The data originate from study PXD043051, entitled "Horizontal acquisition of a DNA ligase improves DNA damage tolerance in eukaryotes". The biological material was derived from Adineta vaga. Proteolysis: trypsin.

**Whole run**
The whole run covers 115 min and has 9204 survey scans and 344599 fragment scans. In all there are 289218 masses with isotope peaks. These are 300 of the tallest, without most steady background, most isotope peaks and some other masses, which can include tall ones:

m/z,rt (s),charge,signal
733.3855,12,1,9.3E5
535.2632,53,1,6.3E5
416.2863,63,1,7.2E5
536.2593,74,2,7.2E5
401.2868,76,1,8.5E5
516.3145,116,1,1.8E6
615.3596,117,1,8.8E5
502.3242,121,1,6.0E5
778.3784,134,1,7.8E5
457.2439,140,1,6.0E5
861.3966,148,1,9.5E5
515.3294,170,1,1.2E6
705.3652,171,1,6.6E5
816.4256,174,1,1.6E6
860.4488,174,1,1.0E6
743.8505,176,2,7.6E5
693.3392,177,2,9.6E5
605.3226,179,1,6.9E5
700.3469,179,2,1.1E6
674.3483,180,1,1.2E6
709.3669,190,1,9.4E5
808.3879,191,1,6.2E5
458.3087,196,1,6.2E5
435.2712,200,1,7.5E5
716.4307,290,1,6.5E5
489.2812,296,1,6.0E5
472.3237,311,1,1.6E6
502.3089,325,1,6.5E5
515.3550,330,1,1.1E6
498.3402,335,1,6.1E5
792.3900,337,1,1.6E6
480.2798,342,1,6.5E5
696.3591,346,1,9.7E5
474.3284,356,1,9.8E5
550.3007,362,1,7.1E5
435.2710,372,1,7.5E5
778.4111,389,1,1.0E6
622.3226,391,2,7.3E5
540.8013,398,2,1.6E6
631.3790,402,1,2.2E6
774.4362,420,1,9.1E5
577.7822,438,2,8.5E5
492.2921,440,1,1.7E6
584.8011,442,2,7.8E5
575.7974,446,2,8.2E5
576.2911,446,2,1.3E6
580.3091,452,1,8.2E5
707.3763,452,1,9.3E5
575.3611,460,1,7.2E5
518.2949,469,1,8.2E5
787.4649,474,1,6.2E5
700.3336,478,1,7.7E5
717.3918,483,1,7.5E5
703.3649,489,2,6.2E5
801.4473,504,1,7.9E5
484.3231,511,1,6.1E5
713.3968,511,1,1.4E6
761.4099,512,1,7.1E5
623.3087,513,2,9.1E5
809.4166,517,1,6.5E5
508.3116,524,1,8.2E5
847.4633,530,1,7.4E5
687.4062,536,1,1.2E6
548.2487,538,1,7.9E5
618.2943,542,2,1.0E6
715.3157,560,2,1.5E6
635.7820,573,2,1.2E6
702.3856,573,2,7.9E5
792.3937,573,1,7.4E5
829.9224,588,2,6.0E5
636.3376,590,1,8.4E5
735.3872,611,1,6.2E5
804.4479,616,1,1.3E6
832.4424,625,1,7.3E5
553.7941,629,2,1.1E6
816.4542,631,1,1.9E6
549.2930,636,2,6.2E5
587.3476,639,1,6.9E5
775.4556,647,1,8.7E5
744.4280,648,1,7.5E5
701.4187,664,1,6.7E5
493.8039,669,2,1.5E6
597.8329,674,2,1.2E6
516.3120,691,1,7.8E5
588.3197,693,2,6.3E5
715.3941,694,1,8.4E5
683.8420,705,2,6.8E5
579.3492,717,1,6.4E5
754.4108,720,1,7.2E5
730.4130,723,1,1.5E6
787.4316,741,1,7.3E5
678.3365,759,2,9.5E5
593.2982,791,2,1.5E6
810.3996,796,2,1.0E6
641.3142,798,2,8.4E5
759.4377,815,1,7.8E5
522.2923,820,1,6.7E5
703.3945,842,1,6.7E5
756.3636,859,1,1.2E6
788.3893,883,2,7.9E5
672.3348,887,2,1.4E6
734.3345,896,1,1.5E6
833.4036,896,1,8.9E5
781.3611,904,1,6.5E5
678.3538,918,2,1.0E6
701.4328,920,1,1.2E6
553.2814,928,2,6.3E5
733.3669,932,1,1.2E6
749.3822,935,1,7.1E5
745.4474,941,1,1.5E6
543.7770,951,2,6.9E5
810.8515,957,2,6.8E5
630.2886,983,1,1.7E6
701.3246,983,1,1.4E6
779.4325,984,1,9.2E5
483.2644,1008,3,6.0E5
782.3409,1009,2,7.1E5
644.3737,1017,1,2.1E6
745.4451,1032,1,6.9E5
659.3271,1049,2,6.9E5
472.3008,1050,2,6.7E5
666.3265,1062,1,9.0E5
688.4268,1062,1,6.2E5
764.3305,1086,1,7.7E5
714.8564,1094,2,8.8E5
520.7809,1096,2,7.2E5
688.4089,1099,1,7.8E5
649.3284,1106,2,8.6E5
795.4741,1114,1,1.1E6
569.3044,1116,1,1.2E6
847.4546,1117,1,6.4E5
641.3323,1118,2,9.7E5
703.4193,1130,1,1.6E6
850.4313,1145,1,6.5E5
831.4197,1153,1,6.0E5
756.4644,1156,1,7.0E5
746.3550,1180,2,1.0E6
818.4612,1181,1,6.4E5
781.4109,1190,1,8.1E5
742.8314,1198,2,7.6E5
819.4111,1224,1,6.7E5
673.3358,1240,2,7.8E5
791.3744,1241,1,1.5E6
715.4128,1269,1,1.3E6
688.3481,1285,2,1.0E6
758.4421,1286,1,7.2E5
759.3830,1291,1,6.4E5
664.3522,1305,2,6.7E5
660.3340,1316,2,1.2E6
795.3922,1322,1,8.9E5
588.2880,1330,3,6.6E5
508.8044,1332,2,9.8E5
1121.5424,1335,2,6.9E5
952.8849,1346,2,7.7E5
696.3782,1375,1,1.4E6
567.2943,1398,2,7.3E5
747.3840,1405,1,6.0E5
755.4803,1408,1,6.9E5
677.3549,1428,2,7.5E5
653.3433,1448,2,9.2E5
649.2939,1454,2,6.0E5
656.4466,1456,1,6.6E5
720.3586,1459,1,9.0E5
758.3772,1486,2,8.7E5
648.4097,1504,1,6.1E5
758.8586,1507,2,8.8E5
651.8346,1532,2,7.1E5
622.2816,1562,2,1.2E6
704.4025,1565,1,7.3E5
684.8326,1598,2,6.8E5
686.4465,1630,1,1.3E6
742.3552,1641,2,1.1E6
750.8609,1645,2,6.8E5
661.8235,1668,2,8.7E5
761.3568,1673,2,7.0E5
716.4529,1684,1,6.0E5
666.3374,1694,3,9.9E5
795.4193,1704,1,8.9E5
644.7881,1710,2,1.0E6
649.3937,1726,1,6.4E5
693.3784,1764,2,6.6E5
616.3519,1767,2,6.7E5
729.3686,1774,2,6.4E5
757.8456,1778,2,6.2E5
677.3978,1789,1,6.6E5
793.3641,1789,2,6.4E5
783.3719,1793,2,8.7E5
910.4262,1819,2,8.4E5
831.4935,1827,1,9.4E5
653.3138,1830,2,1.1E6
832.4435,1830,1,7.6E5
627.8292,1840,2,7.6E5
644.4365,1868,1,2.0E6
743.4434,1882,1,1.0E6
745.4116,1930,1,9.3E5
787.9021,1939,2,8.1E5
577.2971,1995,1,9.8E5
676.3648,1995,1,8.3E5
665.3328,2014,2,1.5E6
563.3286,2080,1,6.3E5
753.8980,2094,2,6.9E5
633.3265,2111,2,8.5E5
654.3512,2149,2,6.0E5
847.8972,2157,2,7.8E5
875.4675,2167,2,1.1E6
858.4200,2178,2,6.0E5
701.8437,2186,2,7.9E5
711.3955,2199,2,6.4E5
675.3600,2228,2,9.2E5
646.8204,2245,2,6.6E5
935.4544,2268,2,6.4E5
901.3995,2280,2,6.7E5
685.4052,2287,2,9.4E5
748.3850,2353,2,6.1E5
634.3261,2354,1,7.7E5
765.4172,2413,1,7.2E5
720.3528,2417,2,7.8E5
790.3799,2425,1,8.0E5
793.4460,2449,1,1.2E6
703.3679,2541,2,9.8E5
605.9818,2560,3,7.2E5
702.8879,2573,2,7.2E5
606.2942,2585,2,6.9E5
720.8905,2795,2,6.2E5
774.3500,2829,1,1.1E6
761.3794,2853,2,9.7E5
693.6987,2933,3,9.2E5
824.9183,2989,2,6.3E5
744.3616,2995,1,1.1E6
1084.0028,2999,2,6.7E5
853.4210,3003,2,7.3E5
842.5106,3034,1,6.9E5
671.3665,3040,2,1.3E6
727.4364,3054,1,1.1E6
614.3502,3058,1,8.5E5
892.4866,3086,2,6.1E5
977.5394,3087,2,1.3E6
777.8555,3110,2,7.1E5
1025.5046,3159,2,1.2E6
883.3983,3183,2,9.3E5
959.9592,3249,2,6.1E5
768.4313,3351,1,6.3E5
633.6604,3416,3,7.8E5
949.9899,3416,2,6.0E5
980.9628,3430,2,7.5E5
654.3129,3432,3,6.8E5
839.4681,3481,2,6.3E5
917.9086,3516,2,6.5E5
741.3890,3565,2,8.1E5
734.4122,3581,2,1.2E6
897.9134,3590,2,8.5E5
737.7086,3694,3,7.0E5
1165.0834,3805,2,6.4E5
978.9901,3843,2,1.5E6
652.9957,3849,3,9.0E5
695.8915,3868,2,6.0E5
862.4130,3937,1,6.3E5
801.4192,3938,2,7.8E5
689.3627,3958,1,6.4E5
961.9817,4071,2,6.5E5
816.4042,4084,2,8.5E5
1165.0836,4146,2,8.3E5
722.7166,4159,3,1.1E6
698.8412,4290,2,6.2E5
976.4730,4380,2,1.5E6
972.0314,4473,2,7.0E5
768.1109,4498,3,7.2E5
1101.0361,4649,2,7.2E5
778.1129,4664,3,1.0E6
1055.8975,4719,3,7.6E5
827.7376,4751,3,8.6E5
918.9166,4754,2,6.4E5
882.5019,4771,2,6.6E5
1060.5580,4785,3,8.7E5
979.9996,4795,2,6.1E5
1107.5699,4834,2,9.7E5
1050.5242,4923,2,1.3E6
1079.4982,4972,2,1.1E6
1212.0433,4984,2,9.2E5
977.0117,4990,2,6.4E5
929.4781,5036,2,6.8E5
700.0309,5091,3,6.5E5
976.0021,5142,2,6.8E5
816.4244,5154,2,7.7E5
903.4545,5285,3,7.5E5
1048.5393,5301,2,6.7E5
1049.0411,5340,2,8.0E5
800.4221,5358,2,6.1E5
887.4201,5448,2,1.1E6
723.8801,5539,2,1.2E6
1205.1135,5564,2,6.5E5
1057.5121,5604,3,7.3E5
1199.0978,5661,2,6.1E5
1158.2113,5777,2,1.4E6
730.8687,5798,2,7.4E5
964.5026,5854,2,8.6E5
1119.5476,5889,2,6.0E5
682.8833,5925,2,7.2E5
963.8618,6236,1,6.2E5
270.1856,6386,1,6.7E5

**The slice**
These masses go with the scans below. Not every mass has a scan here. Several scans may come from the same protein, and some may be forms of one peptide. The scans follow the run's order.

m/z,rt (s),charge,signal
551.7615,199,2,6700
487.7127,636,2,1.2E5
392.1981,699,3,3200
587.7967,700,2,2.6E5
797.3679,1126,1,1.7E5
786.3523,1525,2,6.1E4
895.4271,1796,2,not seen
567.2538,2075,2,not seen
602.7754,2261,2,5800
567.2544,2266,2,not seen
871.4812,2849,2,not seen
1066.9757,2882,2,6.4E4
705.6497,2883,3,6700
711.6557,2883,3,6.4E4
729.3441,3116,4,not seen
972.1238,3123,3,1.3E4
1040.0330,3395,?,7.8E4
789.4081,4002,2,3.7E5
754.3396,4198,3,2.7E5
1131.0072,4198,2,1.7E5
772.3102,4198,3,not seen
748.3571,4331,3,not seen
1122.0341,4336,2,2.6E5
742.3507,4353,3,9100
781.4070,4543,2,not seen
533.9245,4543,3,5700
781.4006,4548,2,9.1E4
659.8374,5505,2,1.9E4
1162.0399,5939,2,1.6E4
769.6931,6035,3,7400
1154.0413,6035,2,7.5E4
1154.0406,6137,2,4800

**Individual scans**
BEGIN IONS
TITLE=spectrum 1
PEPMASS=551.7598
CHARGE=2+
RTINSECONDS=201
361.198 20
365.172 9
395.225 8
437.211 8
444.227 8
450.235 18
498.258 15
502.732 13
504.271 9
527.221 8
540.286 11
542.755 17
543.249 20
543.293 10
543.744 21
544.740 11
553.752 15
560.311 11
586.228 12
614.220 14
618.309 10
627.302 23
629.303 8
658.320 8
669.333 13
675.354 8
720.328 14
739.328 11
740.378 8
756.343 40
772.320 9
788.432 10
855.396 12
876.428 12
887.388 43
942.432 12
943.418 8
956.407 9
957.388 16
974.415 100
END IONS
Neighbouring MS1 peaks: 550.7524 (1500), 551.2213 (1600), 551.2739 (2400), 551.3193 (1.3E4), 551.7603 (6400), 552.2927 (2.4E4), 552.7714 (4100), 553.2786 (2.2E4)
Interpreted peaks: {"y7": 974.415, "y6": 887.388, "y5": 756.343, "y4": 627.302, "p-NH3++": 543.249, "y2": 361.198, "p-H2O++": 542.755, "y7-NH3": 957.388, "y3": 498.258, "y7-H2O": 956.407}
Candidates, best first:
#1 KSMEEHWR (very strong, 99%)

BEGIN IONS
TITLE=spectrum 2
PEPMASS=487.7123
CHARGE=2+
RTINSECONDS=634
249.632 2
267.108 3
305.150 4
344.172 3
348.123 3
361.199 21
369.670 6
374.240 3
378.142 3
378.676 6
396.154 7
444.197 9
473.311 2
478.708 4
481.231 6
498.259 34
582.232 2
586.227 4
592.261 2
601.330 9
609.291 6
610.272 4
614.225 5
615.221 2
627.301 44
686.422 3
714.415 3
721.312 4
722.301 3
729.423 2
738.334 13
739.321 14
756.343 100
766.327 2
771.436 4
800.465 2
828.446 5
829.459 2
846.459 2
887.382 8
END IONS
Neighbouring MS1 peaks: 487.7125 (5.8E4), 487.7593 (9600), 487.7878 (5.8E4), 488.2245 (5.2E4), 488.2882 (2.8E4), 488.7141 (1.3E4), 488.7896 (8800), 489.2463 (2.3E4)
Against scan 1, the neutral mass is about 128.10 Da lighter. Recurring here: scan 1's y2, y3, y4, y5 and y6.
Interpreted peaks: {"y5": 756.343, "y4": 627.301, "y3": 498.259, "y2": 361.199, "y5-NH3": 739.321, "y5-H2O": 738.334, "y6++": 444.197, "y6": 887.382, "int. EEH": 396.154, "y5++": 378.676, "y3-NH3": 481.231, "y5-H2O++": 369.670, "y4-H2O": 609.291, "b5": 614.225, "y4-NH3": 610.272, "a5": 586.227, "y4-H2O++": 305.150, "p-H2O++": 478.708, "y2-NH3": 344.172, "int. EEH-H2O": 378.142, "b3": 348.123, "int. EH": 267.108, "int. EEHW": 582.232}
Candidates, best first:
#1 SMEEHWR (very strong, 99%)
Likely co-fragmented peptide: RTTLELGGK (2+), giving y4 374.240, b5 601.330, b6 714.415, b7 771.436

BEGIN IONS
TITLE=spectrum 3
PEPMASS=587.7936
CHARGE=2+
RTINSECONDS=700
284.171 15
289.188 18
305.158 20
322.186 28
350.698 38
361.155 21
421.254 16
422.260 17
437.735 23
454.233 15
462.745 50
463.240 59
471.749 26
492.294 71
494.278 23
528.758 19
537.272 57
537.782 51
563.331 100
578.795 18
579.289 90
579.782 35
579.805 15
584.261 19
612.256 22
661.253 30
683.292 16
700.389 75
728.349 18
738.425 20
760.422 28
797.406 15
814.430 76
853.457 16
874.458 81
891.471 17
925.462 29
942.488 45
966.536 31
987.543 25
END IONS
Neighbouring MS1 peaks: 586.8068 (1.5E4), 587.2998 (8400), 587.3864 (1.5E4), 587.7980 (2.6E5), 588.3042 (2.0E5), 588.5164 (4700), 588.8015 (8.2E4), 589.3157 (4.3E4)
Interpreted peaks: {"y5": 563.331, "y7": 814.430, "y6": 700.389, "y4": 492.294, "y8-NH3++": 463.240, "y9++": 537.272, "y8": 942.488, "y6++": 350.698, "y8-NH3": 925.462, "y2": 322.186, "y8++": 471.749, "b5": 612.256, "b3": 361.155, "y2-NH3": 305.158, "y9-NH3++": 528.758, "a5": 584.261, "b6": 683.292, "y3": 421.254, "y7-NH3": 797.406}
Candidates, best first:
#1 TMQNHAAVFR (very strong, 99%)

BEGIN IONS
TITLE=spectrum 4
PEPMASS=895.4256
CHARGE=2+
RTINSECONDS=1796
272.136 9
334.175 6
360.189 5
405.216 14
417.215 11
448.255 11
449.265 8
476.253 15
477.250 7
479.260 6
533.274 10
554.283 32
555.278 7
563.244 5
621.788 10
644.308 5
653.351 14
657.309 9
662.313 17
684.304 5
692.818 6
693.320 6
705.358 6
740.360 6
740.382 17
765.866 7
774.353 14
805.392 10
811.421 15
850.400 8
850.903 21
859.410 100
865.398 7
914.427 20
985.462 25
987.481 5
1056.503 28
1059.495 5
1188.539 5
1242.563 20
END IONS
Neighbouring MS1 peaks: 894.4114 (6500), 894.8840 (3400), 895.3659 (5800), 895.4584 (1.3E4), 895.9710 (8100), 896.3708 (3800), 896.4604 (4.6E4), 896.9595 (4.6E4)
Interpreted peaks: {"y5": 554.283, "y10": 1056.503, "y9": 985.462, "b7": 662.313, "b5": 476.253, "b4": 405.216, "a5": 448.255, "y4": 417.215, "b6": 533.274, "y13++": 657.309, "y2-NH3": 272.136, "y14++ isotope": 693.320, "b3": 334.175, "y14++": 692.818, "y14-NH3++": 684.304, "b7-H2O": 644.308}
Candidates, best first:
#1 GLYAAGEAAC(+57.02)ASIHGANR as its M+1 isotope (very strong, 98%)

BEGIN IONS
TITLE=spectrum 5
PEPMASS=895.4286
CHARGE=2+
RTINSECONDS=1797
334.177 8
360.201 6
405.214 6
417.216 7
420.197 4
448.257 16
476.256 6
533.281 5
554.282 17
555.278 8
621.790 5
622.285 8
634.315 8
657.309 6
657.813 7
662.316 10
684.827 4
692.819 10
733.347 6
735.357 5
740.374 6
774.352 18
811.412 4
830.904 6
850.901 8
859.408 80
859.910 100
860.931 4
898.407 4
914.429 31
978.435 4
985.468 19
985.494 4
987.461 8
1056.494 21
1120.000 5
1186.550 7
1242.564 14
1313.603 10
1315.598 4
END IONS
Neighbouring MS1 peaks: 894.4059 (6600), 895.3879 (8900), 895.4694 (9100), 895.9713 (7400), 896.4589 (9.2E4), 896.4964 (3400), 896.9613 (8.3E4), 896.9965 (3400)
Interpreted peaks: {"y10": 1056.494, "y9": 985.468, "y5": 554.282, "a5": 448.257, "y14++": 692.819, "y13": 1313.603, "b7": 662.316, "y11-H2O++": 555.278, "b3": 334.177, "y13++ isotope": 657.813, "y4": 417.216, "b4": 405.214, "y13++": 657.309, "y3": 360.201, "b5": 476.256, "b8": 733.347, "b6": 533.281}
Candidates, best first:
#1 GLYAAGEAAC(+57.02)ASIHGANR as its M+1 isotope (very strong, 98%)

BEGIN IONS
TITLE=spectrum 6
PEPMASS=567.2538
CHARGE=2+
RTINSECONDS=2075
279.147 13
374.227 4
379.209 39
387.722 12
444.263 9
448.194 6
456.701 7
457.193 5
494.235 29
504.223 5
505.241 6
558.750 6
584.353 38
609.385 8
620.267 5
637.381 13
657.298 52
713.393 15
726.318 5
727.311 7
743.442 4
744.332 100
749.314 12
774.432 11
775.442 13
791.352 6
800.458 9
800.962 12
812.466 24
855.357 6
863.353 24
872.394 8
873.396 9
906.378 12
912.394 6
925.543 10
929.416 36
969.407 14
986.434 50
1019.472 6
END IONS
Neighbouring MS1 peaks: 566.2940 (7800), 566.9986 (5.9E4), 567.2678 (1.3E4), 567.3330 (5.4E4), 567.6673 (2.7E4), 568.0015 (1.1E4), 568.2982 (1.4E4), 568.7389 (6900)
Interpreted peaks: {"y6": 744.332, "y5": 657.298, "y9": 986.434, "y3": 379.209, "y8": 929.416, "y4": 494.235, "y9-NH3": 969.407, "y7": 872.394, "y6-NH3": 727.311, "y8-NH3++": 456.701, "y7-NH3": 855.357, "p-NH3++": 558.750, "y8-NH3": 912.394, "y6-H2O": 726.318}
Candidates, best first:
#1 FGGQSYDFGR (very strong, 99%)

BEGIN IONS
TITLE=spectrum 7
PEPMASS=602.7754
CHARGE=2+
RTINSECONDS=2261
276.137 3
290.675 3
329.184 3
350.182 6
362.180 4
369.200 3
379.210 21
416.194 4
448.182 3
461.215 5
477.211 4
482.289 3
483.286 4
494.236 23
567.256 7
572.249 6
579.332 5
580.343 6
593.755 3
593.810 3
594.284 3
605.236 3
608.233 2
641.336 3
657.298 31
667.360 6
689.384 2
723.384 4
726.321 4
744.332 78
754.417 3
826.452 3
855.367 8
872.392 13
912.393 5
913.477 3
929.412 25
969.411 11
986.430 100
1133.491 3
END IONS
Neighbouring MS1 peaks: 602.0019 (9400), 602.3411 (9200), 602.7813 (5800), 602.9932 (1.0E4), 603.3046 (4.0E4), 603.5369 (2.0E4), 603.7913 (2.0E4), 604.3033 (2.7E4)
Relative to scan 6, the neutral mass is about 71.04 Da heavier. Shared peaks include scan 6's y3, y4, y5, y6, y7, y8 and y9.
Interpreted peaks: {"y9": 986.430, "y6": 744.332, "y5": 657.298, "y8": 929.412, "y4": 494.236, "y3": 379.210, "y7": 872.392, "y9-NH3": 969.411, "y7-NH3": 855.367, "y10++": 567.256, "y8-NH3": 912.393, "b5": 461.215, "y3-NH3": 362.180, "y6-H2O": 726.321, "y4-NH3": 477.211, "b3": 276.137, "y10": 1133.491}
Candidates, best first:
#1 AFGGQSYDFGR (very strong, 99%)

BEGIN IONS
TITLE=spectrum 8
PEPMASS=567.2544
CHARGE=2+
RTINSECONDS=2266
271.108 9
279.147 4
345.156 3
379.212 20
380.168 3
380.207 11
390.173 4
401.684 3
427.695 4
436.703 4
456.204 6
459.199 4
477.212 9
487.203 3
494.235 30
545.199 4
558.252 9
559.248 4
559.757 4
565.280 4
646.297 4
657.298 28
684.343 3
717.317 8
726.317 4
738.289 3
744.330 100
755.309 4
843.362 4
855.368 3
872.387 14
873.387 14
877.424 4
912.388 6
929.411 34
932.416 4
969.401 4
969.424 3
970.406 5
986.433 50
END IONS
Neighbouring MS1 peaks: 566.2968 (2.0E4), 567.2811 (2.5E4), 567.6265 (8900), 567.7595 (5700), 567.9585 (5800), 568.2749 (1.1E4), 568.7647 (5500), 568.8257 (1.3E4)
The same precursor as scan 6, but 3 min later. Recurring here: scan 6's y3, y4, y5, y6, y7, y8 and y9.
Interpreted peaks: {"y6": 744.330, "y9": 986.433, "y8": 929.411, "y4": 494.235, "y5": 657.298, "y3": 379.212, "y7 isotope": 873.387, "y7": 872.387, "p-H2O++": 558.252, "b5": 477.212, "y8-NH3": 912.388, "y8-H2O++": 456.204, "y9-NH3 isotope": 970.406, "y9-NH3": 969.401, "b4": 390.173, "y7-H2O++": 427.695, "b5-H2O": 459.199, "y6-H2O": 726.317, "y7++": 436.703, "b7": 755.309, "y7-NH3": 855.368}
Candidates, best first:
#1 FGGQSYDFGR (very strong, 99%)

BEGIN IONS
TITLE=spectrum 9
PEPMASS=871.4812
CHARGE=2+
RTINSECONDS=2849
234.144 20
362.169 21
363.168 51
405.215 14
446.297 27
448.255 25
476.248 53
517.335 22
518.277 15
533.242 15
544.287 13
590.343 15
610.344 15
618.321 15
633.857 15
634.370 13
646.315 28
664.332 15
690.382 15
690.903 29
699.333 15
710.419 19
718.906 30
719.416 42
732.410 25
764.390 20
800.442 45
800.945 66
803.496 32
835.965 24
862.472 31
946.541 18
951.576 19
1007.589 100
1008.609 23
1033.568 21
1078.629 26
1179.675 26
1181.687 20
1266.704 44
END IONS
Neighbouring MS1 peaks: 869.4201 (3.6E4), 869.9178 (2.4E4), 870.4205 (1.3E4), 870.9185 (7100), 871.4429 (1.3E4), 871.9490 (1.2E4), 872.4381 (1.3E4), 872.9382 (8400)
Interpreted peaks: {"y15++ isotope": 800.945, "b5": 476.248, "b4": 363.168, "y15++": 800.442, "y12": 1266.704, "p-H2O++": 862.472, "y14++": 718.906, "b7-H2O": 646.315, "y4": 446.297, "y10": 1078.629, "y11": 1179.675, "a5": 448.255, "y16++": 835.965, "y5": 517.335, "y2": 234.144, "y11++": 590.343, "y12++": 633.857, "b7": 664.332, "int. AYGL": 405.215}
Candidates, best first:
#1 AAYGLSTNGFK(+14.02)TAVISK (moderate, 80%)
#2 another sequence or form (very weak, 20%)

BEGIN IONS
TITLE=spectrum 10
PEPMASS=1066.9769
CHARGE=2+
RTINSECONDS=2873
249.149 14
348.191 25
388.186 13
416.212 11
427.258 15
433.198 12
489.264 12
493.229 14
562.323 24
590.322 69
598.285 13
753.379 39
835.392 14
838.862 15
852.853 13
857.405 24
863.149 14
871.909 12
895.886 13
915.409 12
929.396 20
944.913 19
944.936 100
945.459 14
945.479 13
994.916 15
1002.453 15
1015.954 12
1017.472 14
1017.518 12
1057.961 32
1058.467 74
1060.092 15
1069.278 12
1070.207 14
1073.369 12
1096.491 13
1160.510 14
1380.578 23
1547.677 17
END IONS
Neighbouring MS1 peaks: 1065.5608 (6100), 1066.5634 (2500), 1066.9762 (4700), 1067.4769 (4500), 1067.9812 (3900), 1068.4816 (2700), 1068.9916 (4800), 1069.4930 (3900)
Interpreted peaks: {"y15++": 944.936, "p-NH3++": 1058.467, "y5": 590.322, "y6": 753.379, "p-H2O++": 1057.961, "b11": 1380.578, "b15++": 929.396, "y16++": 1002.453, "y9": 1160.510}
Candidates, best first:
#1 EDFPNRVDEYDYSNLEK (strong, 90%)

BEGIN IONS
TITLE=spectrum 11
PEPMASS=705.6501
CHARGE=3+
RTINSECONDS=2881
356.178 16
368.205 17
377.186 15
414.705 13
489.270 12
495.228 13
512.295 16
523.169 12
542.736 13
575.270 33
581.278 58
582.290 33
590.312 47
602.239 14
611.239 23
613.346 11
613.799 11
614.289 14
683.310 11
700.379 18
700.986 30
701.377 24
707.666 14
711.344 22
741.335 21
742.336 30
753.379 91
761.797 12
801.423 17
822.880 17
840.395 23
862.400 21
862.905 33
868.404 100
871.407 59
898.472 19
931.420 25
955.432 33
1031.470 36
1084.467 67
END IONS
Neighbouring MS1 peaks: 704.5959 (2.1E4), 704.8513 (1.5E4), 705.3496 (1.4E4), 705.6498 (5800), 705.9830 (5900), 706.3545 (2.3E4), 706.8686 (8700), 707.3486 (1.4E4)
Interpreted peaks: {"y7": 868.404, "y6": 753.379, "b9": 1084.467, "y14++": 871.407, "y5": 590.312, "y8": 1031.470, "y14-NH3++": 862.905, "b8": 955.432, "b7": 840.395, "int. PNRVDE": 711.344, "y14-H2O++": 862.400, "b6": 741.335, "y13++": 822.880, "int. PNR": 368.205, "y6++": 377.186, "b9++": 542.736, "int. DEYD": 523.169}
Candidates, best first:
#1 (-18.01)-EDFPNRVDEYDYSNLEK (moderate, 65%)
#2 another sequence or form (very weak, 35%)

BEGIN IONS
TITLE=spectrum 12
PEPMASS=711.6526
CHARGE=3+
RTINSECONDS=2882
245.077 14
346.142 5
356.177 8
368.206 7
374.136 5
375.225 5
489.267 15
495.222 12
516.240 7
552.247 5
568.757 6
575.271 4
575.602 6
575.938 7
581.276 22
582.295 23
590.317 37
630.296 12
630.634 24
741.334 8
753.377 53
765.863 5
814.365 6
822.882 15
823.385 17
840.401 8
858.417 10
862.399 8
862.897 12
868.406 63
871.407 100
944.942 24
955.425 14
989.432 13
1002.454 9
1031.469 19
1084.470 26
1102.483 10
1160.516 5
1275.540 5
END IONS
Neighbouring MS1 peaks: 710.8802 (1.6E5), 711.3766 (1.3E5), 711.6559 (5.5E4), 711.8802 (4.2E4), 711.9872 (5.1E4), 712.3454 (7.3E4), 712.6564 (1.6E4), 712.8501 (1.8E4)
Same neutral mass as scan 10, in a different charge state and at about the same time. Recurring here: that scan's y5, y6, y9, y15++ and y16++.
Interpreted peaks: {"y14++": 871.407, "y7": 868.406, "y6": 753.377, "y5": 590.317, "b9-H2O": 1084.470, "y15++": 944.942, "y15+++ isotope": 630.634, "y14+++": 581.276, "y8": 1031.469, "y13++ isotope": 823.385, "y13++": 822.882, "b2": 245.077, "b8-H2O": 955.425, "y15+++": 630.296, "y14-NH3++": 862.897, "b7": 858.417, "b9": 1102.483, "y16++": 1002.454, "y14-H2O++": 862.399, "b6-H2O": 741.334, "b7-H2O": 840.401, "int. PNR": 368.206, "y8++": 516.240, "y13-NH3++": 814.365, "b3-H2O": 374.136, "y12++": 765.863, "y9": 1160.516, "y10": 1275.540}
Candidates, best first:
#1 EDFPNRVDEYDYSNLEK (very strong, 99%)

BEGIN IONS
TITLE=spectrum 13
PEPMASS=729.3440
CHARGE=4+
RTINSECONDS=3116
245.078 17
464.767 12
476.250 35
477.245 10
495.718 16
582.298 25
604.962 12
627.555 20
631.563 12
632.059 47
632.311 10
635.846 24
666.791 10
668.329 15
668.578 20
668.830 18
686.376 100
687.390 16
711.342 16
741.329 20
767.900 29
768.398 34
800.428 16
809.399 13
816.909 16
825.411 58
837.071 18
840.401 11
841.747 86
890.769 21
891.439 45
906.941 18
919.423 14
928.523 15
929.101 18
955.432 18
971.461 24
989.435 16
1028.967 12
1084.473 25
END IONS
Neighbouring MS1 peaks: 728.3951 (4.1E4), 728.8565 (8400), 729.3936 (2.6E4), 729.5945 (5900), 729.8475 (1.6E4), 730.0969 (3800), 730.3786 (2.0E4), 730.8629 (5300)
Interpreted peaks: {"y6": 686.376, "y21+++": 841.747, "y14++": 825.411, "y13++ isotope": 768.398, "y13++": 767.900, "int. PNRVD": 582.298, "b9-H2O": 1084.473, "y16++": 971.461, "y22+++": 890.769, "b6-H2O": 741.329, "y22++++ isotope": 668.578, "b8-H2O": 955.432, "y23+++": 929.101, "y15++": 906.941, "y22++++ 2nd isotope": 668.830, "b2": 245.078, "y14-NH3++": 816.909, "int. PNRVDE": 711.342, "y7": 800.428, "y22++++": 668.329, "y8": 928.523, "y20+++": 809.399, "y17++": 1028.967, "y21++++": 631.563, "y8++": 464.767, "y15+++": 604.962, "b7-H2O": 840.401}
Candidates, best first:
#1 EDFPNRVDEYDYSNLEKNP(+15.99)IANQK (very weak, 30%)
#2 another sequence or form (moderate, 70%)

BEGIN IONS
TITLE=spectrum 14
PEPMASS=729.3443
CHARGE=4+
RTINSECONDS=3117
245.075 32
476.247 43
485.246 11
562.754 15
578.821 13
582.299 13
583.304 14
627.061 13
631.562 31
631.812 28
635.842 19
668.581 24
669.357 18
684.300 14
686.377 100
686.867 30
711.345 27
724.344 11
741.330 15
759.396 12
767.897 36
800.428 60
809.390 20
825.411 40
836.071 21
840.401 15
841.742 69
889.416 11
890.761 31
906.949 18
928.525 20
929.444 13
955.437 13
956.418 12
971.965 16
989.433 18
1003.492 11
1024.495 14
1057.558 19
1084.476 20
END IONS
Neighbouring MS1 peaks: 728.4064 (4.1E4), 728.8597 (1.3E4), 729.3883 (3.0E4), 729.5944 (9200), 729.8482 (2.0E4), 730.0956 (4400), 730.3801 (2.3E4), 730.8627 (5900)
Interpreted peaks: no ion series assigned
Candidates, best first: unknown

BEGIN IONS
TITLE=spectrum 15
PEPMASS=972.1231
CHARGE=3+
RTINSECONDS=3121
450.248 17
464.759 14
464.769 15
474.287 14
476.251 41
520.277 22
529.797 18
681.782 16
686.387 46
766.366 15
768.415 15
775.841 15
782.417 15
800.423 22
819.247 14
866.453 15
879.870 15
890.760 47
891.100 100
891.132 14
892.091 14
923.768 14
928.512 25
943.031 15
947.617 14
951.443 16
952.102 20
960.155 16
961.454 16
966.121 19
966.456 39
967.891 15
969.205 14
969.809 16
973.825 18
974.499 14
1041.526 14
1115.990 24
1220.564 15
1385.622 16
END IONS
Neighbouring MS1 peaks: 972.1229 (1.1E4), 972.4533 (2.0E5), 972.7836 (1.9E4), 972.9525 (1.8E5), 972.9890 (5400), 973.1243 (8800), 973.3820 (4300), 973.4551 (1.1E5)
Interpreted peaks: {"y22+++ isotope": 891.100, "y22+++": 890.760, "y6": 686.387, "p-NH3+++": 966.456, "y8": 928.512, "y9-H2O++": 520.277, "y7": 800.423, "p-H2O+++": 966.121, "b11-H2O++": 681.782, "y8++": 464.769}
Candidates, best first:
#1 EDFPNRVDEYDYSNLEKNP(+15.99)IANQK (very weak, 35%)
#2 another sequence or form (moderate, 65%)

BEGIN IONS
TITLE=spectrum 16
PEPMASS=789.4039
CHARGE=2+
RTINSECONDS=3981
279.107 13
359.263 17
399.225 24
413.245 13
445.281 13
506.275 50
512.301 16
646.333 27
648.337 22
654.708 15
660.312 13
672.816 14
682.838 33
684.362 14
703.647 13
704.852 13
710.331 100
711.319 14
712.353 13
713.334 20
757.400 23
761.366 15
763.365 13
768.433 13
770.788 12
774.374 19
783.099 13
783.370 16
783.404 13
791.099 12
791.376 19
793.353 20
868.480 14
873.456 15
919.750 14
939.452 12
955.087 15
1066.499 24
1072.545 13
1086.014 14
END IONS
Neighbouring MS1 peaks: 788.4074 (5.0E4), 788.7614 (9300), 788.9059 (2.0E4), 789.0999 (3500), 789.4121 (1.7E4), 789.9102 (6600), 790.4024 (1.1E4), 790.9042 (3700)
Interpreted peaks: {"y6": 710.331, "y4": 506.275, "y6-CH4SO": 646.333, "b4": 399.225, "y9": 1066.499, "y8-CH4SO": 873.456, "b8": 868.480, "b10": 1072.545}
Candidates, best first:
#1 AVVELENIGM(+15.99)PFSR (strong, 90%)

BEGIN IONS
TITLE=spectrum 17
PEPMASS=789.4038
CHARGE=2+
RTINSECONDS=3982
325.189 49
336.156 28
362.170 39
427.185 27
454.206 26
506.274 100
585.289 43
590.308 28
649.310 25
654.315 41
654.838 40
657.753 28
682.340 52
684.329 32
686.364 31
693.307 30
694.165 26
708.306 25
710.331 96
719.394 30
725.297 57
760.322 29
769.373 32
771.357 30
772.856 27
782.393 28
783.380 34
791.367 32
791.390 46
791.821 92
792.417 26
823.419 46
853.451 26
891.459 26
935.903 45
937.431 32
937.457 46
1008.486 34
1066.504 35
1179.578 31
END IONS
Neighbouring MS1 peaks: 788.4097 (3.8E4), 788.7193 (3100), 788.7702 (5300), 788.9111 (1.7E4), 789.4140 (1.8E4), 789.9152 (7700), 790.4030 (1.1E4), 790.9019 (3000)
The same precursor as scan 16 and at about the same time. The peaks in common include scan 16's y4, y6 and y9.
Interpreted peaks: {"y4": 506.274, "y6": 710.331, "y7": 823.419, "y8": 937.457, "y9": 1066.504, "y10": 1179.578, "y6-NH3": 693.307}
Candidates, best first:
#1 AVVELENIGM(+15.99)PFSR (strong, 90%)

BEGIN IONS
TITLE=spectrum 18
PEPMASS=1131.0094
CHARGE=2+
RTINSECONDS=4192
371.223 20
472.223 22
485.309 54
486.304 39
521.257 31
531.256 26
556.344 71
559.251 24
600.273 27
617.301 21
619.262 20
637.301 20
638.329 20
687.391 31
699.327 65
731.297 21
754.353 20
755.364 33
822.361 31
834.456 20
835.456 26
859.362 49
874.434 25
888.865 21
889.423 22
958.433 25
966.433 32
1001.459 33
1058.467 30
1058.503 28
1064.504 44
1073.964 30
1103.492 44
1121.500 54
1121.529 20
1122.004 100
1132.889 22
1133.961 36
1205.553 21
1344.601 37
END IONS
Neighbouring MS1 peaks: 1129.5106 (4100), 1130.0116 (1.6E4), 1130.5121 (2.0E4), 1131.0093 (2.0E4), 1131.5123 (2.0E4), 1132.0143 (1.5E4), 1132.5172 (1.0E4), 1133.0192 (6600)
Interpreted peaks: {"b8": 859.362, "y9": 1103.492, "y17++": 1001.459, "y8": 966.433, "y10-NH3++": 600.273, "a5": 531.256, "b5": 559.251, "b7": 731.297}
Candidates, best first:
#1 GSDWLGDQDAIHYMAEEAPR (strong, 90%)
Likely co-fragmented peptide: ITEWSHYYDDDFMAPQLK (2+), giving y4 485.309, y5 556.344, b6 754.353, y7 834.456, y9 1064.504

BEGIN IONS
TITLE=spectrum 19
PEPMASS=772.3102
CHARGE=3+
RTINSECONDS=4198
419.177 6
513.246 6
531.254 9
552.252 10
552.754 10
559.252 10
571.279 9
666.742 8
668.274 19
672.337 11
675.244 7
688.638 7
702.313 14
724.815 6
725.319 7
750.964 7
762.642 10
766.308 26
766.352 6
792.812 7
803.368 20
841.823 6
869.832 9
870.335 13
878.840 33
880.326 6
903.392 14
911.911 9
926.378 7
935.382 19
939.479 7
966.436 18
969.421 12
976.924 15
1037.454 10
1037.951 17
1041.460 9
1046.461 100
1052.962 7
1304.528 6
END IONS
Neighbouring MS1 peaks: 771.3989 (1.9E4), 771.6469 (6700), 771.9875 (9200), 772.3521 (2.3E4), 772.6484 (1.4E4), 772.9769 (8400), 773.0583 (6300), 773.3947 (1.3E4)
Interpreted peaks: {"y15++": 878.840, "p-H2O+++": 766.308, "y7": 803.368, "y16++": 935.382, "y8": 966.436, "y15-NH3++": 870.335, "y6": 672.337, "b5": 559.252, "a5": 531.254, "y15-H2O++": 869.832, "b12-NH3++": 666.742, "b12++": 675.244, "y16-H2O++": 926.378, "y13++": 792.812, "y14-NH3++": 841.823}
Candidates, best first:
#1 GSDWLGDQDAIH(+15.99)YMAEEAPR plus a calcium ion in place of two protons (+37.947 Da), site not determined (weak, 40%)
#2 another sequence or form (weak, 60%)

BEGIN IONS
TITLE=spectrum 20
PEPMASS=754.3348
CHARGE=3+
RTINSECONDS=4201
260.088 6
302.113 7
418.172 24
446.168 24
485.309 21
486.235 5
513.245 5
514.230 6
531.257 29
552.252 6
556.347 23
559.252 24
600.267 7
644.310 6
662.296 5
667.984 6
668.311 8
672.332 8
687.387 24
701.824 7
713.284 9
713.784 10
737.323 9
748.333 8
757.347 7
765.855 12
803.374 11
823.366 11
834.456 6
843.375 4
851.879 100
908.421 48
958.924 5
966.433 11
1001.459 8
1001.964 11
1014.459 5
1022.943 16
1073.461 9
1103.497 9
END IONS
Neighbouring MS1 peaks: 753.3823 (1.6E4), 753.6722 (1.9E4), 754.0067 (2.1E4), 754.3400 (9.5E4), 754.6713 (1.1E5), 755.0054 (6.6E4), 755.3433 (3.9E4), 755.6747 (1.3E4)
The same neutral mass as scan 18, in a different charge state and at about the same time. The peaks in common include that scan's b5, y8, y9 and y17++.
Interpreted peaks: {"y15++": 851.879, "y16++": 908.421, "a5": 531.257, "b4": 446.168, "a4": 418.172, "b5": 559.252, "y13++": 765.855, "y7": 803.374, "y14++": 823.366, "y8": 966.433, "y17++ isotope": 1001.964, "b7-H2O": 713.284, "y9": 1103.497, "p-H2O+++": 748.333, "y6": 672.332, "y17++": 1001.459, "int. DW": 302.113, "y13-NH3++": 757.347, "y12++": 701.824, "y9++": 552.252, "b3": 260.088, "y11++": 644.310}
Candidates, best first:
#1 GSDWLGDQDAIHYMAEEAPR (very strong, 99%)
Likely co-fragmented peptide: ITEWSHYYDDDFMAPQLK (3+), giving y4 485.309, y5 556.347, y6 687.387, y7 834.456

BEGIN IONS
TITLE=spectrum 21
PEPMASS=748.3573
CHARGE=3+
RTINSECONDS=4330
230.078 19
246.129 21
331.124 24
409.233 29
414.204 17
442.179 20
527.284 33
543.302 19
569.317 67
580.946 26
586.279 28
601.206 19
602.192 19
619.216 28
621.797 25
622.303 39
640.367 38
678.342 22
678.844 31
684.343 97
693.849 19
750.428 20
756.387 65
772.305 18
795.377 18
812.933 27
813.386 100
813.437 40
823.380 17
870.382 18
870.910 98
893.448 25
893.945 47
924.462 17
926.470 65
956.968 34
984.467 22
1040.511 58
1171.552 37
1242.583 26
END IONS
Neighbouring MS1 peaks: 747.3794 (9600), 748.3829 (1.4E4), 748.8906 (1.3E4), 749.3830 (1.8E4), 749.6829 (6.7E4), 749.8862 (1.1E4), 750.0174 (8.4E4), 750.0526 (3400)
Interpreted peaks: {"y7": 813.386, "y6": 684.343, "y5": 569.317, "y8": 926.470, "y14++": 756.387, "y9": 1040.511, "y15++ isotope": 813.437, "y10": 1171.552, "y17++": 956.968, "y12++ isotope": 678.844, "b5": 619.216, "y10++": 586.279, "y15++": 812.933, "y11": 1242.583, "y11++": 621.797, "b3": 331.124, "y12++": 678.342, "b2": 230.078, "b5-NH3": 602.192, "b5-H2O": 601.206, "y7-H2O": 795.377, "b8-H2O": 870.382}
Candidates, best first:
#1 DNTQC(+57.02)LGVIAMNLEDGSLHR (weak, 50%)
#2 DNTQC(+57.02)IGVIAMNLEDGSLHR (weak, 50%)
These differ only by I and L, which have the same mass.

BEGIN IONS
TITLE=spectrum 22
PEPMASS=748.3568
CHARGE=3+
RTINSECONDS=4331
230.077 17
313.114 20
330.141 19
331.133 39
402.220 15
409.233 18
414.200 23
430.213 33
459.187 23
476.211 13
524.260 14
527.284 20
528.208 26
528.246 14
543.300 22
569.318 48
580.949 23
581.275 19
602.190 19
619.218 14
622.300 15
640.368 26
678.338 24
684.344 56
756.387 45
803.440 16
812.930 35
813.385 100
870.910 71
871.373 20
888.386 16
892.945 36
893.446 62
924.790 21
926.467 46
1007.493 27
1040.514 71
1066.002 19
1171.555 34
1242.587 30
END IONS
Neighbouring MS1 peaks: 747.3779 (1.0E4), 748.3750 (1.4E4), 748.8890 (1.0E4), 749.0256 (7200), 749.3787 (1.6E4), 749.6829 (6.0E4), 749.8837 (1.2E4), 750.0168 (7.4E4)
Interpreted peaks: {"y7": 813.385, "y9": 1040.514, "y16++ isotope": 893.446, "y6": 684.344, "y5": 569.318, "y8": 926.467, "y14++": 756.387, "y16++": 892.945, "y15++": 812.930, "y10": 1171.555, "int. C(+57.02)LGV": 430.213, "y11": 1242.587, "y18++": 1007.493, "y12++": 678.338, "b4": 459.187, "b3-H2O": 313.114, "b8-NH3": 871.373, "b5-NH3": 602.190, "b2": 230.077, "b8": 888.386, "b5": 619.218}
Candidates, best first:
#1 DNTQC(+57.02)LGVIAMNLEDGSLHR (weak, 50%)
#2 DNTQC(+57.02)IGVIAMNLEDGSLHR (weak, 50%)
These differ only by I and L, which have the same mass.

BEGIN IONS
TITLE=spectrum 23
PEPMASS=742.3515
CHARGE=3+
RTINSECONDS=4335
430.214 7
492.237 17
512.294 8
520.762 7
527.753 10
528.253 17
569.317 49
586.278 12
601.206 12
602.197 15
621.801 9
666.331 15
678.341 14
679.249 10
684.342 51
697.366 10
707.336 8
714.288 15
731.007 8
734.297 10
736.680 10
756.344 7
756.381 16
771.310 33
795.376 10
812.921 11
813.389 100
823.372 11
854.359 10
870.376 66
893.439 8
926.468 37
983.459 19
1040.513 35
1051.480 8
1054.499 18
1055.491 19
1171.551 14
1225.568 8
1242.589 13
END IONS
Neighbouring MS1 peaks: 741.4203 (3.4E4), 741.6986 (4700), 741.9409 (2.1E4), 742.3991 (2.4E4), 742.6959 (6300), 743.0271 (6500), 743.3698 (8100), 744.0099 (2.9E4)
Interpreted peaks: {"y7": 813.389, "b8": 870.376, "y6": 684.342, "y5": 569.317, "y8": 926.468, "y9": 1040.513, "b7": 771.310, "b9": 983.459, "b10": 1054.499, "y14++": 756.381, "y6-H2O": 666.331, "b6": 714.288, "y12++": 678.341, "y10": 1171.551, "y11": 1242.589, "b5": 601.206, "y10++": 586.278, "y15++": 812.921, "p-NH3+++": 736.680, "y7-H2O": 795.376, "y11++": 621.801, "y4": 512.294, "y11-NH3": 1225.568, "int. C(+57.02)LGV": 430.214, "y9++": 520.762}
Candidates, best first:
#1 DNT(-18.01)QC(+57.02)LGVIAMNLEDGSLHR (weak, 40%)
#2 D(-18.01)NTQC(+57.02)LGVIAMNLEDGSLHR (very weak, 25%)
#3 D(-18.01)NTQC(+57.02)IGVIAMNLEDGSLHR (very weak, 25%)

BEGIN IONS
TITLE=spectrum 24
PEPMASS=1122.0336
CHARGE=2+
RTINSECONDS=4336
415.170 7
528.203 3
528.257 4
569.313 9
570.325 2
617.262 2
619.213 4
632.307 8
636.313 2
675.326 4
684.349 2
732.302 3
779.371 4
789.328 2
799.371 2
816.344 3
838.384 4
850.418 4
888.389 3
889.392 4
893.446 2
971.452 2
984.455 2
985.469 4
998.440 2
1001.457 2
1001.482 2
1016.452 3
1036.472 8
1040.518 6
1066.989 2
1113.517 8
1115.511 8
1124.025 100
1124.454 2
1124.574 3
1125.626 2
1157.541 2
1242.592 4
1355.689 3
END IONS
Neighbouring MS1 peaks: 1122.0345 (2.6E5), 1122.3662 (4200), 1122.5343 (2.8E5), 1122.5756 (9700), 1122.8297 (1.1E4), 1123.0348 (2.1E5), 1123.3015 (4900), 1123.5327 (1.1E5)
Interpreted peaks: {"y5": 569.313, "p-NH3++": 1113.517, "y9": 1040.518, "b5": 619.213, "y11": 1242.592, "b6": 732.302, "y12": 1355.689, "b8": 888.389, "b9-NH3": 984.455, "y6": 684.349, "b7": 789.328, "b9": 1001.482}
Candidates, best first:
#1 DNTQC(+57.02)LGVIAMNLEDGSLHR (weak, 45%)
#2 DNTQC(+57.02)IGVIAMNLEDGSLHR (weak, 45%)
These differ only by I and L, which have the same mass.

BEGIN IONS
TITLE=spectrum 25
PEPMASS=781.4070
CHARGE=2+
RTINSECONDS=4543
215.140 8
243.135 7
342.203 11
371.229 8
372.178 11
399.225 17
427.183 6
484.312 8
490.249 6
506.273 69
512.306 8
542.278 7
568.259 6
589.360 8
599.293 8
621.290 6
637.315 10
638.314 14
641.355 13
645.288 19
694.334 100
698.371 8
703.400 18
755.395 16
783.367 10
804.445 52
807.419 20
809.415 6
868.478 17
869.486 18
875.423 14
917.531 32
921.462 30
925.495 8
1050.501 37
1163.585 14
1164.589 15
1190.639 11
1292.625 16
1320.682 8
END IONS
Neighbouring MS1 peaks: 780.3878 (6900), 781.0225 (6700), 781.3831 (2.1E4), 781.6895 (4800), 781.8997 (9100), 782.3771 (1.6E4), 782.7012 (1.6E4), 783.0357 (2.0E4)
Compared with scan 17, the neutral mass is about 15.99 Da lighter. The peaks in common include that scan's y4. Shifted by that mass: that scan's y6 to 694.334, y7 to 807.419, y8 to 921.462, y9 to 1050.501, y10 to 1163.585.
Interpreted peaks: {"y6": 694.334, "y4": 506.273, "y9": 1050.501, "y8": 921.462, "y7": 807.419, "b8 isotope": 869.486, "b8": 868.478, "b4": 399.225, "b7": 755.395, "y11": 1292.625, "y10 isotope": 1164.589, "y11-NH3++": 638.314, "y10": 1163.585, "b6": 641.355, "int. VEL": 342.203, "int. ELE": 372.178, "y5": 637.315, "b5": 512.306, "a4": 371.229, "int. EL-CO": 215.140, "b9": 925.495, "a5": 484.312, "int. EL": 243.135}
Candidates, best first:
#1 AVVELENIGMPFSR (very strong, 99%)

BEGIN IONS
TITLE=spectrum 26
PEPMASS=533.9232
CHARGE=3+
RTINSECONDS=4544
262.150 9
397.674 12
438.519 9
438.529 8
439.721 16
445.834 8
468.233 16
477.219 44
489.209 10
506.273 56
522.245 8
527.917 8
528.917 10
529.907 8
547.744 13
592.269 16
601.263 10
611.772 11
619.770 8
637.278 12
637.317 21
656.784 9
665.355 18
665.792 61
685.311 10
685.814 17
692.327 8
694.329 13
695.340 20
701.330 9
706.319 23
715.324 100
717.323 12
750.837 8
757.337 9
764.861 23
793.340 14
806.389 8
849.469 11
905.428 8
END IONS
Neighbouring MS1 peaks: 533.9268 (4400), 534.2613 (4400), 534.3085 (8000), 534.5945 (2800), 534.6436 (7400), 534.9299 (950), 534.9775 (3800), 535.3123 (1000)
Compared with scan 25, this peptide measures about 37.95 Da heavier. Recurring here: that scan's y4, y5 and y6. Moved by the same mass: that scan's b7 to 793.340.
Interpreted peaks: {"y12++": 715.324, "y11++": 665.792, "y4": 506.273, "y12+++": 477.219, "y13++": 764.861, "y12-H2O++": 706.319, "y5": 637.317, "y10-H2O++": 592.269, "b7": 793.340, "y6": 694.329, "y10++": 601.263, "y11-H2O++": 656.784, "y2": 262.150, "p-H2O+++": 527.917}
Candidates, best first:
#1 AVVELENIGMPFSR, carrying a calcium ion in place of two protons (+37.947 Da) at an undetermined site (strong, 90%)

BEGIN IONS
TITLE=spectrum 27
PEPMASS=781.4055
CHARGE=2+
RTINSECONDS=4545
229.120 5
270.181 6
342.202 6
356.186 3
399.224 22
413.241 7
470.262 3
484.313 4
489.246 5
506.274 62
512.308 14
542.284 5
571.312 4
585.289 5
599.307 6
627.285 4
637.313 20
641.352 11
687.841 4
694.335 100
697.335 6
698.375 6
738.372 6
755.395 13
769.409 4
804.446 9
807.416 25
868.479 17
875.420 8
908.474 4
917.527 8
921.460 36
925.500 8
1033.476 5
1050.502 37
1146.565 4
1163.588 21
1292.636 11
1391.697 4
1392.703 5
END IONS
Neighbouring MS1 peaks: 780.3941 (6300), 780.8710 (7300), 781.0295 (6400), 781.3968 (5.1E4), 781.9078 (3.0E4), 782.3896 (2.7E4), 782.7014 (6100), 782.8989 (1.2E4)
The same precursor as scan 25 and at about the same time. Recurring here: that scan's y4, y5, y6, y7, y8, y9, y10 and y11.
Interpreted peaks: {"y6": 694.335, "y4": 506.274, "y9": 1050.502, "y8": 921.460, "y7": 807.416, "b4": 399.224, "y10": 1163.588, "y5": 637.313, "b8": 868.479, "b5": 512.308, "b7": 755.395, "b6": 641.352, "y11": 1292.636, "b9": 925.500, "b3": 270.181, "int. VEL": 342.202, "b7-NH3": 738.372, "y9-NH3": 1033.476, "y4-NH3": 489.246, "int. VE": 229.120, "y12 isotope": 1392.703, "a5": 484.313, "y10-NH3": 1146.565, "b9-NH3": 908.474, "y12": 1391.697, "y12-NH3++": 687.841, "int. LENI": 470.262}
Candidates, best first:
#1 AVVELENIGMPFSR (very strong, 99%)

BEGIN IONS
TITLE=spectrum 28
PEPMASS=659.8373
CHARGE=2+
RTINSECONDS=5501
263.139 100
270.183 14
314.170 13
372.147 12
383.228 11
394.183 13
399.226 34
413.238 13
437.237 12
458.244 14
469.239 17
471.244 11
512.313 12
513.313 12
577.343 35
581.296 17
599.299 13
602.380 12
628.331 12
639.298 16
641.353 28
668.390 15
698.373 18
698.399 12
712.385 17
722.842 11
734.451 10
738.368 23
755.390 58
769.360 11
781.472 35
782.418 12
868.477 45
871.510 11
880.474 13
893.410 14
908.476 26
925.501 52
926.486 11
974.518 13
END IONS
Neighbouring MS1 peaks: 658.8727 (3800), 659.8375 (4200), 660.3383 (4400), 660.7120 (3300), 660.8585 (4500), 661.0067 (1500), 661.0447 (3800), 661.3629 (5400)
Relative to scan 27, this peptide measures about 243.14 Da lighter. Shared peaks include scan 27's b3, b4, b5, b6, b7, b8 and b9. Moved by the same mass: scan 27's y4 to 263.139 (y2 here), y5 to 394.183 (y3 here).
Interpreted peaks: {"y2": 263.139, "b7": 755.390, "b9": 925.501, "b8": 868.477, "b4": 399.226, "b6": 641.353, "b9-NH3": 908.476, "b7-NH3": 738.368, "b3": 270.183, "y3": 394.183, "b5": 512.313, "int. VELE": 471.244}
Candidates, best first:
#1 AVVELENIGMPF (very strong, 99%)

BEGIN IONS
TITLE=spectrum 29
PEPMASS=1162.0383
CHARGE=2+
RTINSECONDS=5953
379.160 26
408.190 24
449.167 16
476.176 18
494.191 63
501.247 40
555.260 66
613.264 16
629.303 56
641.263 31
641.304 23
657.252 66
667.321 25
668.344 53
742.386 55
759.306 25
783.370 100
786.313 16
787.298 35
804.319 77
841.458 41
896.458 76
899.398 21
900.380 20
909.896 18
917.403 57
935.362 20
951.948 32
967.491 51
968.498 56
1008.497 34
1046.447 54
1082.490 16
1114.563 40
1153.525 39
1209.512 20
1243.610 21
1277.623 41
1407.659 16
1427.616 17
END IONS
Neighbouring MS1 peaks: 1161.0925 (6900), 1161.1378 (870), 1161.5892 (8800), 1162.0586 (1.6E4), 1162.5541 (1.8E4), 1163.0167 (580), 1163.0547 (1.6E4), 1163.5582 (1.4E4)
Interpreted peaks: {"y6": 783.370, "b6": 804.319, "y7": 896.458, "y4": 555.260, "b5": 657.252, "b4": 494.191, "b7": 917.403, "y8 isotope": 968.498, "b8": 1046.447, "y5": 668.344, "y8": 967.491, "y10": 1277.623, "y9": 1114.563, "p-NH3++": 1153.525, "b6-NH3": 787.298, "b3": 379.160, "y3": 408.190, "b7-H2O": 899.398, "b7-NH3": 900.380, "b9": 1209.512, "b4-H2O": 476.176, "b11": 1427.616, "b6-H2O": 786.313}
Candidates, best first:
#1 YNTDYFIEYFALDLFM(+15.99)NK (very strong, 99%)

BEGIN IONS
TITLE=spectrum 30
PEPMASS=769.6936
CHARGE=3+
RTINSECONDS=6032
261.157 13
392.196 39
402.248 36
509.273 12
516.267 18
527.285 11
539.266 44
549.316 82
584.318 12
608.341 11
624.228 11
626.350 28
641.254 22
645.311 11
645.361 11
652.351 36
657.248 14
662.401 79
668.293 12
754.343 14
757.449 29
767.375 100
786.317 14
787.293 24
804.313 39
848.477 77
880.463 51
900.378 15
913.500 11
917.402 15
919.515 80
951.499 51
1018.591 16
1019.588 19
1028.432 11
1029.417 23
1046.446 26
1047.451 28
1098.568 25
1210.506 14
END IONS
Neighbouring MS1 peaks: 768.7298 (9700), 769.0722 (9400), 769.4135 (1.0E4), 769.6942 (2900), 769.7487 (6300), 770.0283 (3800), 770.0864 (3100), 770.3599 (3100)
Against scan 29, the neutral mass is about 16.00 Da lighter. Recurring here: that scan's b5, b6, b7 and b8. Shifted by that mass: that scan's y3 to 392.196, y4 to 539.266, y5 to 652.351, y6 to 767.375, y7 to 880.463.
Interpreted peaks: {"y6": 767.375, "y7": 880.463, "y8": 951.499, "y4": 539.266, "b6": 804.313, "y3": 392.196, "y5": 652.351, "b8 isotope": 1047.451, "b8": 1046.446, "y9": 1098.568, "b6-NH3": 787.293, "b8-NH3": 1029.417, "b7": 917.402, "b7-NH3": 900.378, "b5": 657.248, "b6-H2O": 786.317, "y2": 261.157, "b8-H2O": 1028.432}
Candidates, best first:
#1 YNTDYFIEYFALDLFMNK (very strong, 99%)

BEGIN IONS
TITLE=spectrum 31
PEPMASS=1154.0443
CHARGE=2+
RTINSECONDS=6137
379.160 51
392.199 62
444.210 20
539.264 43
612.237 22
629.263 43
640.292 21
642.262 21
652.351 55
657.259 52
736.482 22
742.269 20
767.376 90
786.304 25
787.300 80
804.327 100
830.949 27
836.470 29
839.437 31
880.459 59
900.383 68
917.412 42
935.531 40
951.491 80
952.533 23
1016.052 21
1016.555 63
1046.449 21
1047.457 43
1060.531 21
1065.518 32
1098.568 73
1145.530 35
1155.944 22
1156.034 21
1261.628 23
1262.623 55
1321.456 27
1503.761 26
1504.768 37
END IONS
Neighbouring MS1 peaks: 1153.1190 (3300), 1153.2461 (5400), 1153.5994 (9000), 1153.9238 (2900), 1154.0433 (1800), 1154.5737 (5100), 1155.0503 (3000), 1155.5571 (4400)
Same neutral mass as scan 30, in a different charge state, but 2 min later. Shared peaks include that scan's b8, y3, y4, y5, y6, y7, y8 and y9.
Interpreted peaks: {"b6": 804.327, "y6": 767.376, "b6-NH3": 787.300, "y8": 951.491, "y9": 1098.568, "b7-NH3": 900.383, "y3": 392.199, "y7": 880.459, "y5": 652.351, "b5": 657.259, "b3": 379.160, "y4": 539.264, "a5": 629.263, "b7": 917.412, "y12 isotope": 1504.768, "p-NH3++": 1145.530, "y12": 1503.761, "b6-H2O": 786.304, "y10": 1261.628, "b8": 1046.449}
Candidates, best first:
#1 YNTDYFIEYFALDLFMNK (very strong, 99%)

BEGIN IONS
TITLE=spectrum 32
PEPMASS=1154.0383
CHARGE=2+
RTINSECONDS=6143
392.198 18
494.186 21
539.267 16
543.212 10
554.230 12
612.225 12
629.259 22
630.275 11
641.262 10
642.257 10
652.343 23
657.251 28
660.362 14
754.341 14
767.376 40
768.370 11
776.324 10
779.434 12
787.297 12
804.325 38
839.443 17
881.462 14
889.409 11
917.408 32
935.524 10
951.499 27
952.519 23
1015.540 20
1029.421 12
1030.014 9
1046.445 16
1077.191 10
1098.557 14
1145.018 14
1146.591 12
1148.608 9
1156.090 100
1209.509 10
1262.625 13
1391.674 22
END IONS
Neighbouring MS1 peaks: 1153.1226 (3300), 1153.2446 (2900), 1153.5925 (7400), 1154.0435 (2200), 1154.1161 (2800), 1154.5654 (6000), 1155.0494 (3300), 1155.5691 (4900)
Same neutral mass as scan 30, at another charge, but 2 min later. Shared peaks include scan 30's b7, b8, y3, y4, y5, y6, y8 and y9.
Interpreted peaks: {"y6": 767.376, "b6": 804.325, "b7": 917.408, "b5": 657.251, "y8": 951.499, "y5": 652.343, "a5": 629.259, "b4": 494.186, "y3": 392.198, "b8": 1046.445, "y4": 539.267, "y9": 1098.557, "p-H2O++": 1145.018, "b6-NH3": 787.297, "b8-NH3": 1029.421, "a7": 889.409, "a6": 776.324, "b9": 1209.509}
Candidates, best first:
#1 YNTDYFIEYFALDLFMNK (very strong, 99%)

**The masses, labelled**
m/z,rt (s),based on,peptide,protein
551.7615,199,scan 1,KSMEEHWR,"a variant or close relative of Succinate dehydrogenase [ubiquinone] flavoprotein subunit, mitochondrial (A0A814DMV3)"
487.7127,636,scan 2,SMEEHWR,"a variant or close relative of Succinate dehydrogenase [ubiquinone] flavoprotein subunit, mitochondrial (A0A814DMV3)"
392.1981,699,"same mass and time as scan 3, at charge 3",TMQNHAAVFR,"a variant or close relative of Succinate dehydrogenase [ubiquinone] flavoprotein subunit, mitochondrial (A0A814DMV3)"
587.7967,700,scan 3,TMQNHAAVFR,"a variant or close relative of Succinate dehydrogenase [ubiquinone] flavoprotein subunit, mitochondrial (A0A814DMV3)"
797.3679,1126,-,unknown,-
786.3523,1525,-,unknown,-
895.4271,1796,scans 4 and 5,GLYAAGEAAC(+57.02)ASIHGANR as its M+1 isotope,"a variant or close relative of Succinate dehydrogenase [ubiquinone] flavoprotein subunit, mitochondrial (A0A814DMV3)"
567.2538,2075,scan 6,FGGQSYDFGR,"Succinate dehydrogenase [ubiquinone] flavoprotein subunit, mitochondrial (A0A814DMV3)"
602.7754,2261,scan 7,AFGGQSYDFGR,"Succinate dehydrogenase [ubiquinone] flavoprotein subunit, mitochondrial (A0A814DMV3)"
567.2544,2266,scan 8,FGGQSYDFGR,"Succinate dehydrogenase [ubiquinone] flavoprotein subunit, mitochondrial (A0A814DMV3)"
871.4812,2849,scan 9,AAYGLSTNGFK(+14.02)TAVISK (uncertain),"Succinate dehydrogenase [ubiquinone] flavoprotein subunit, mitochondrial (A0A814DMV3), if the peptide is right"
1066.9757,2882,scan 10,EDFPNRVDEYDYSNLEK,"a variant or close relative of Succinate dehydrogenase [ubiquinone] flavoprotein subunit, mitochondrial (A0A814DMV3)"
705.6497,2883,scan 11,(-18.01)-EDFPNRVDEYDYSNLEK (uncertain),"a variant or close relative of Succinate dehydrogenase [ubiquinone] flavoprotein subunit, mitochondrial (A0A814DMV3), if the peptide is right"
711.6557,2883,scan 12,EDFPNRVDEYDYSNLEK,"a variant or close relative of Succinate dehydrogenase [ubiquinone] flavoprotein subunit, mitochondrial (A0A814DMV3)"
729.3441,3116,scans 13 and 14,EDFPNRVDEYDYSNLEKNP(+15.99)IANQK (only a guess),"a variant or close relative of Succinate dehydrogenase [ubiquinone] flavoprotein subunit, mitochondrial (A0A814DMV3), if the peptide is right"
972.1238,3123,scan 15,EDFPNRVDEYDYSNLEKNP(+15.99)IANQK (only a guess),"a variant or close relative of Succinate dehydrogenase [ubiquinone] flavoprotein subunit, mitochondrial (A0A814DMV3), if the peptide is right"
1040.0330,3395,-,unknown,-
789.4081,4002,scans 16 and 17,AVVELENIGM(+15.99)PFSR,"Succinate dehydrogenase [ubiquinone] flavoprotein subunit, mitochondrial (A0A814DMV3)"
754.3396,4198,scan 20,GSDWLGDQDAIHYMAEEAPR,"Succinate dehydrogenase [ubiquinone] flavoprotein subunit, mitochondrial (A0A814DMV3)"
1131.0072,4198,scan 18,GSDWLGDQDAIHYMAEEAPR,"Succinate dehydrogenase [ubiquinone] flavoprotein subunit, mitochondrial (A0A814DMV3)"
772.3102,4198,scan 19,GSDWLGDQDAIH(+15.99)YMAEEAPR + a calcium ion in place of two protons (+37.947 Da) (site open) (only a guess),"Succinate dehydrogenase [ubiquinone] flavoprotein subunit, mitochondrial (A0A814DMV3), if the peptide is right"
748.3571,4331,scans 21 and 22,DNTQC(+57.02)LGVIAMNLEDGSLHR (I or L uncertain),"a variant or close relative of Succinate dehydrogenase [ubiquinone] flavoprotein subunit, mitochondrial (A0A814DMV3)"
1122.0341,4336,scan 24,DNTQC(+57.02)LGVIAMNLEDGSLHR (I or L uncertain),"a variant or close relative of Succinate dehydrogenase [ubiquinone] flavoprotein subunit, mitochondrial (A0A814DMV3)"
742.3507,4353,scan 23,DNT(-18.01)QC(+57.02)LGVIAMNLEDGSLHR (site uncertain),"a variant or close relative of Succinate dehydrogenase [ubiquinone] flavoprotein subunit, mitochondrial (A0A814DMV3)"
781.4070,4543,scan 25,AVVELENIGMPFSR,"Succinate dehydrogenase [ubiquinone] flavoprotein subunit, mitochondrial (A0A814DMV3)"
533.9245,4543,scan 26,AVVELENIGMPFSR with a calcium ion in place of two protons (+37.947 Da) (unlocalised),"Succinate dehydrogenase [ubiquinone] flavoprotein subunit, mitochondrial (A0A814DMV3)"
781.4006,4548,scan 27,AVVELENIGMPFSR,"Succinate dehydrogenase [ubiquinone] flavoprotein subunit, mitochondrial (A0A814DMV3)"
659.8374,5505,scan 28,AVVELENIGMPF,"Succinate dehydrogenase [ubiquinone] flavoprotein subunit, mitochondrial (A0A814DMV3)"
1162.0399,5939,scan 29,YNTDYFIEYFALDLFM(+15.99)NK,"a variant or close relative of Succinate dehydrogenase [ubiquinone] flavoprotein subunit, mitochondrial (A0A814DMV3)"
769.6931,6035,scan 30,YNTDYFIEYFALDLFMNK,"a variant or close relative of Succinate dehydrogenase [ubiquinone] flavoprotein subunit, mitochondrial (A0A814DMV3)"
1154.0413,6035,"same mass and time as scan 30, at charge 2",YNTDYFIEYFALDLFMNK,"a variant or close relative of Succinate dehydrogenase [ubiquinone] flavoprotein subunit, mitochondrial (A0A814DMV3)"
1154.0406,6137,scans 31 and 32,YNTDYFIEYFALDLFMNK,"a variant or close relative of Succinate dehydrogenase [ubiquinone] flavoprotein subunit, mitochondrial (A0A814DMV3)"

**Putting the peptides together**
- Scans 1, 2, 3, 4, 5, 6, 7, 8, 10, 12, 16, 17, 18, 20, 21, 22, 23, 24, 25, 26, 27, 28, 29, 30, 31 and 32: 12 peptides of Succinate dehydrogenase [ubiquinone] flavoprotein subunit, mitochondrial (EDS130_LOCUS12588, A0A814DMV3, Adineta ricciae) or of its close relatives. Scans 9, 11, 13, 15 and 19 may belong here too.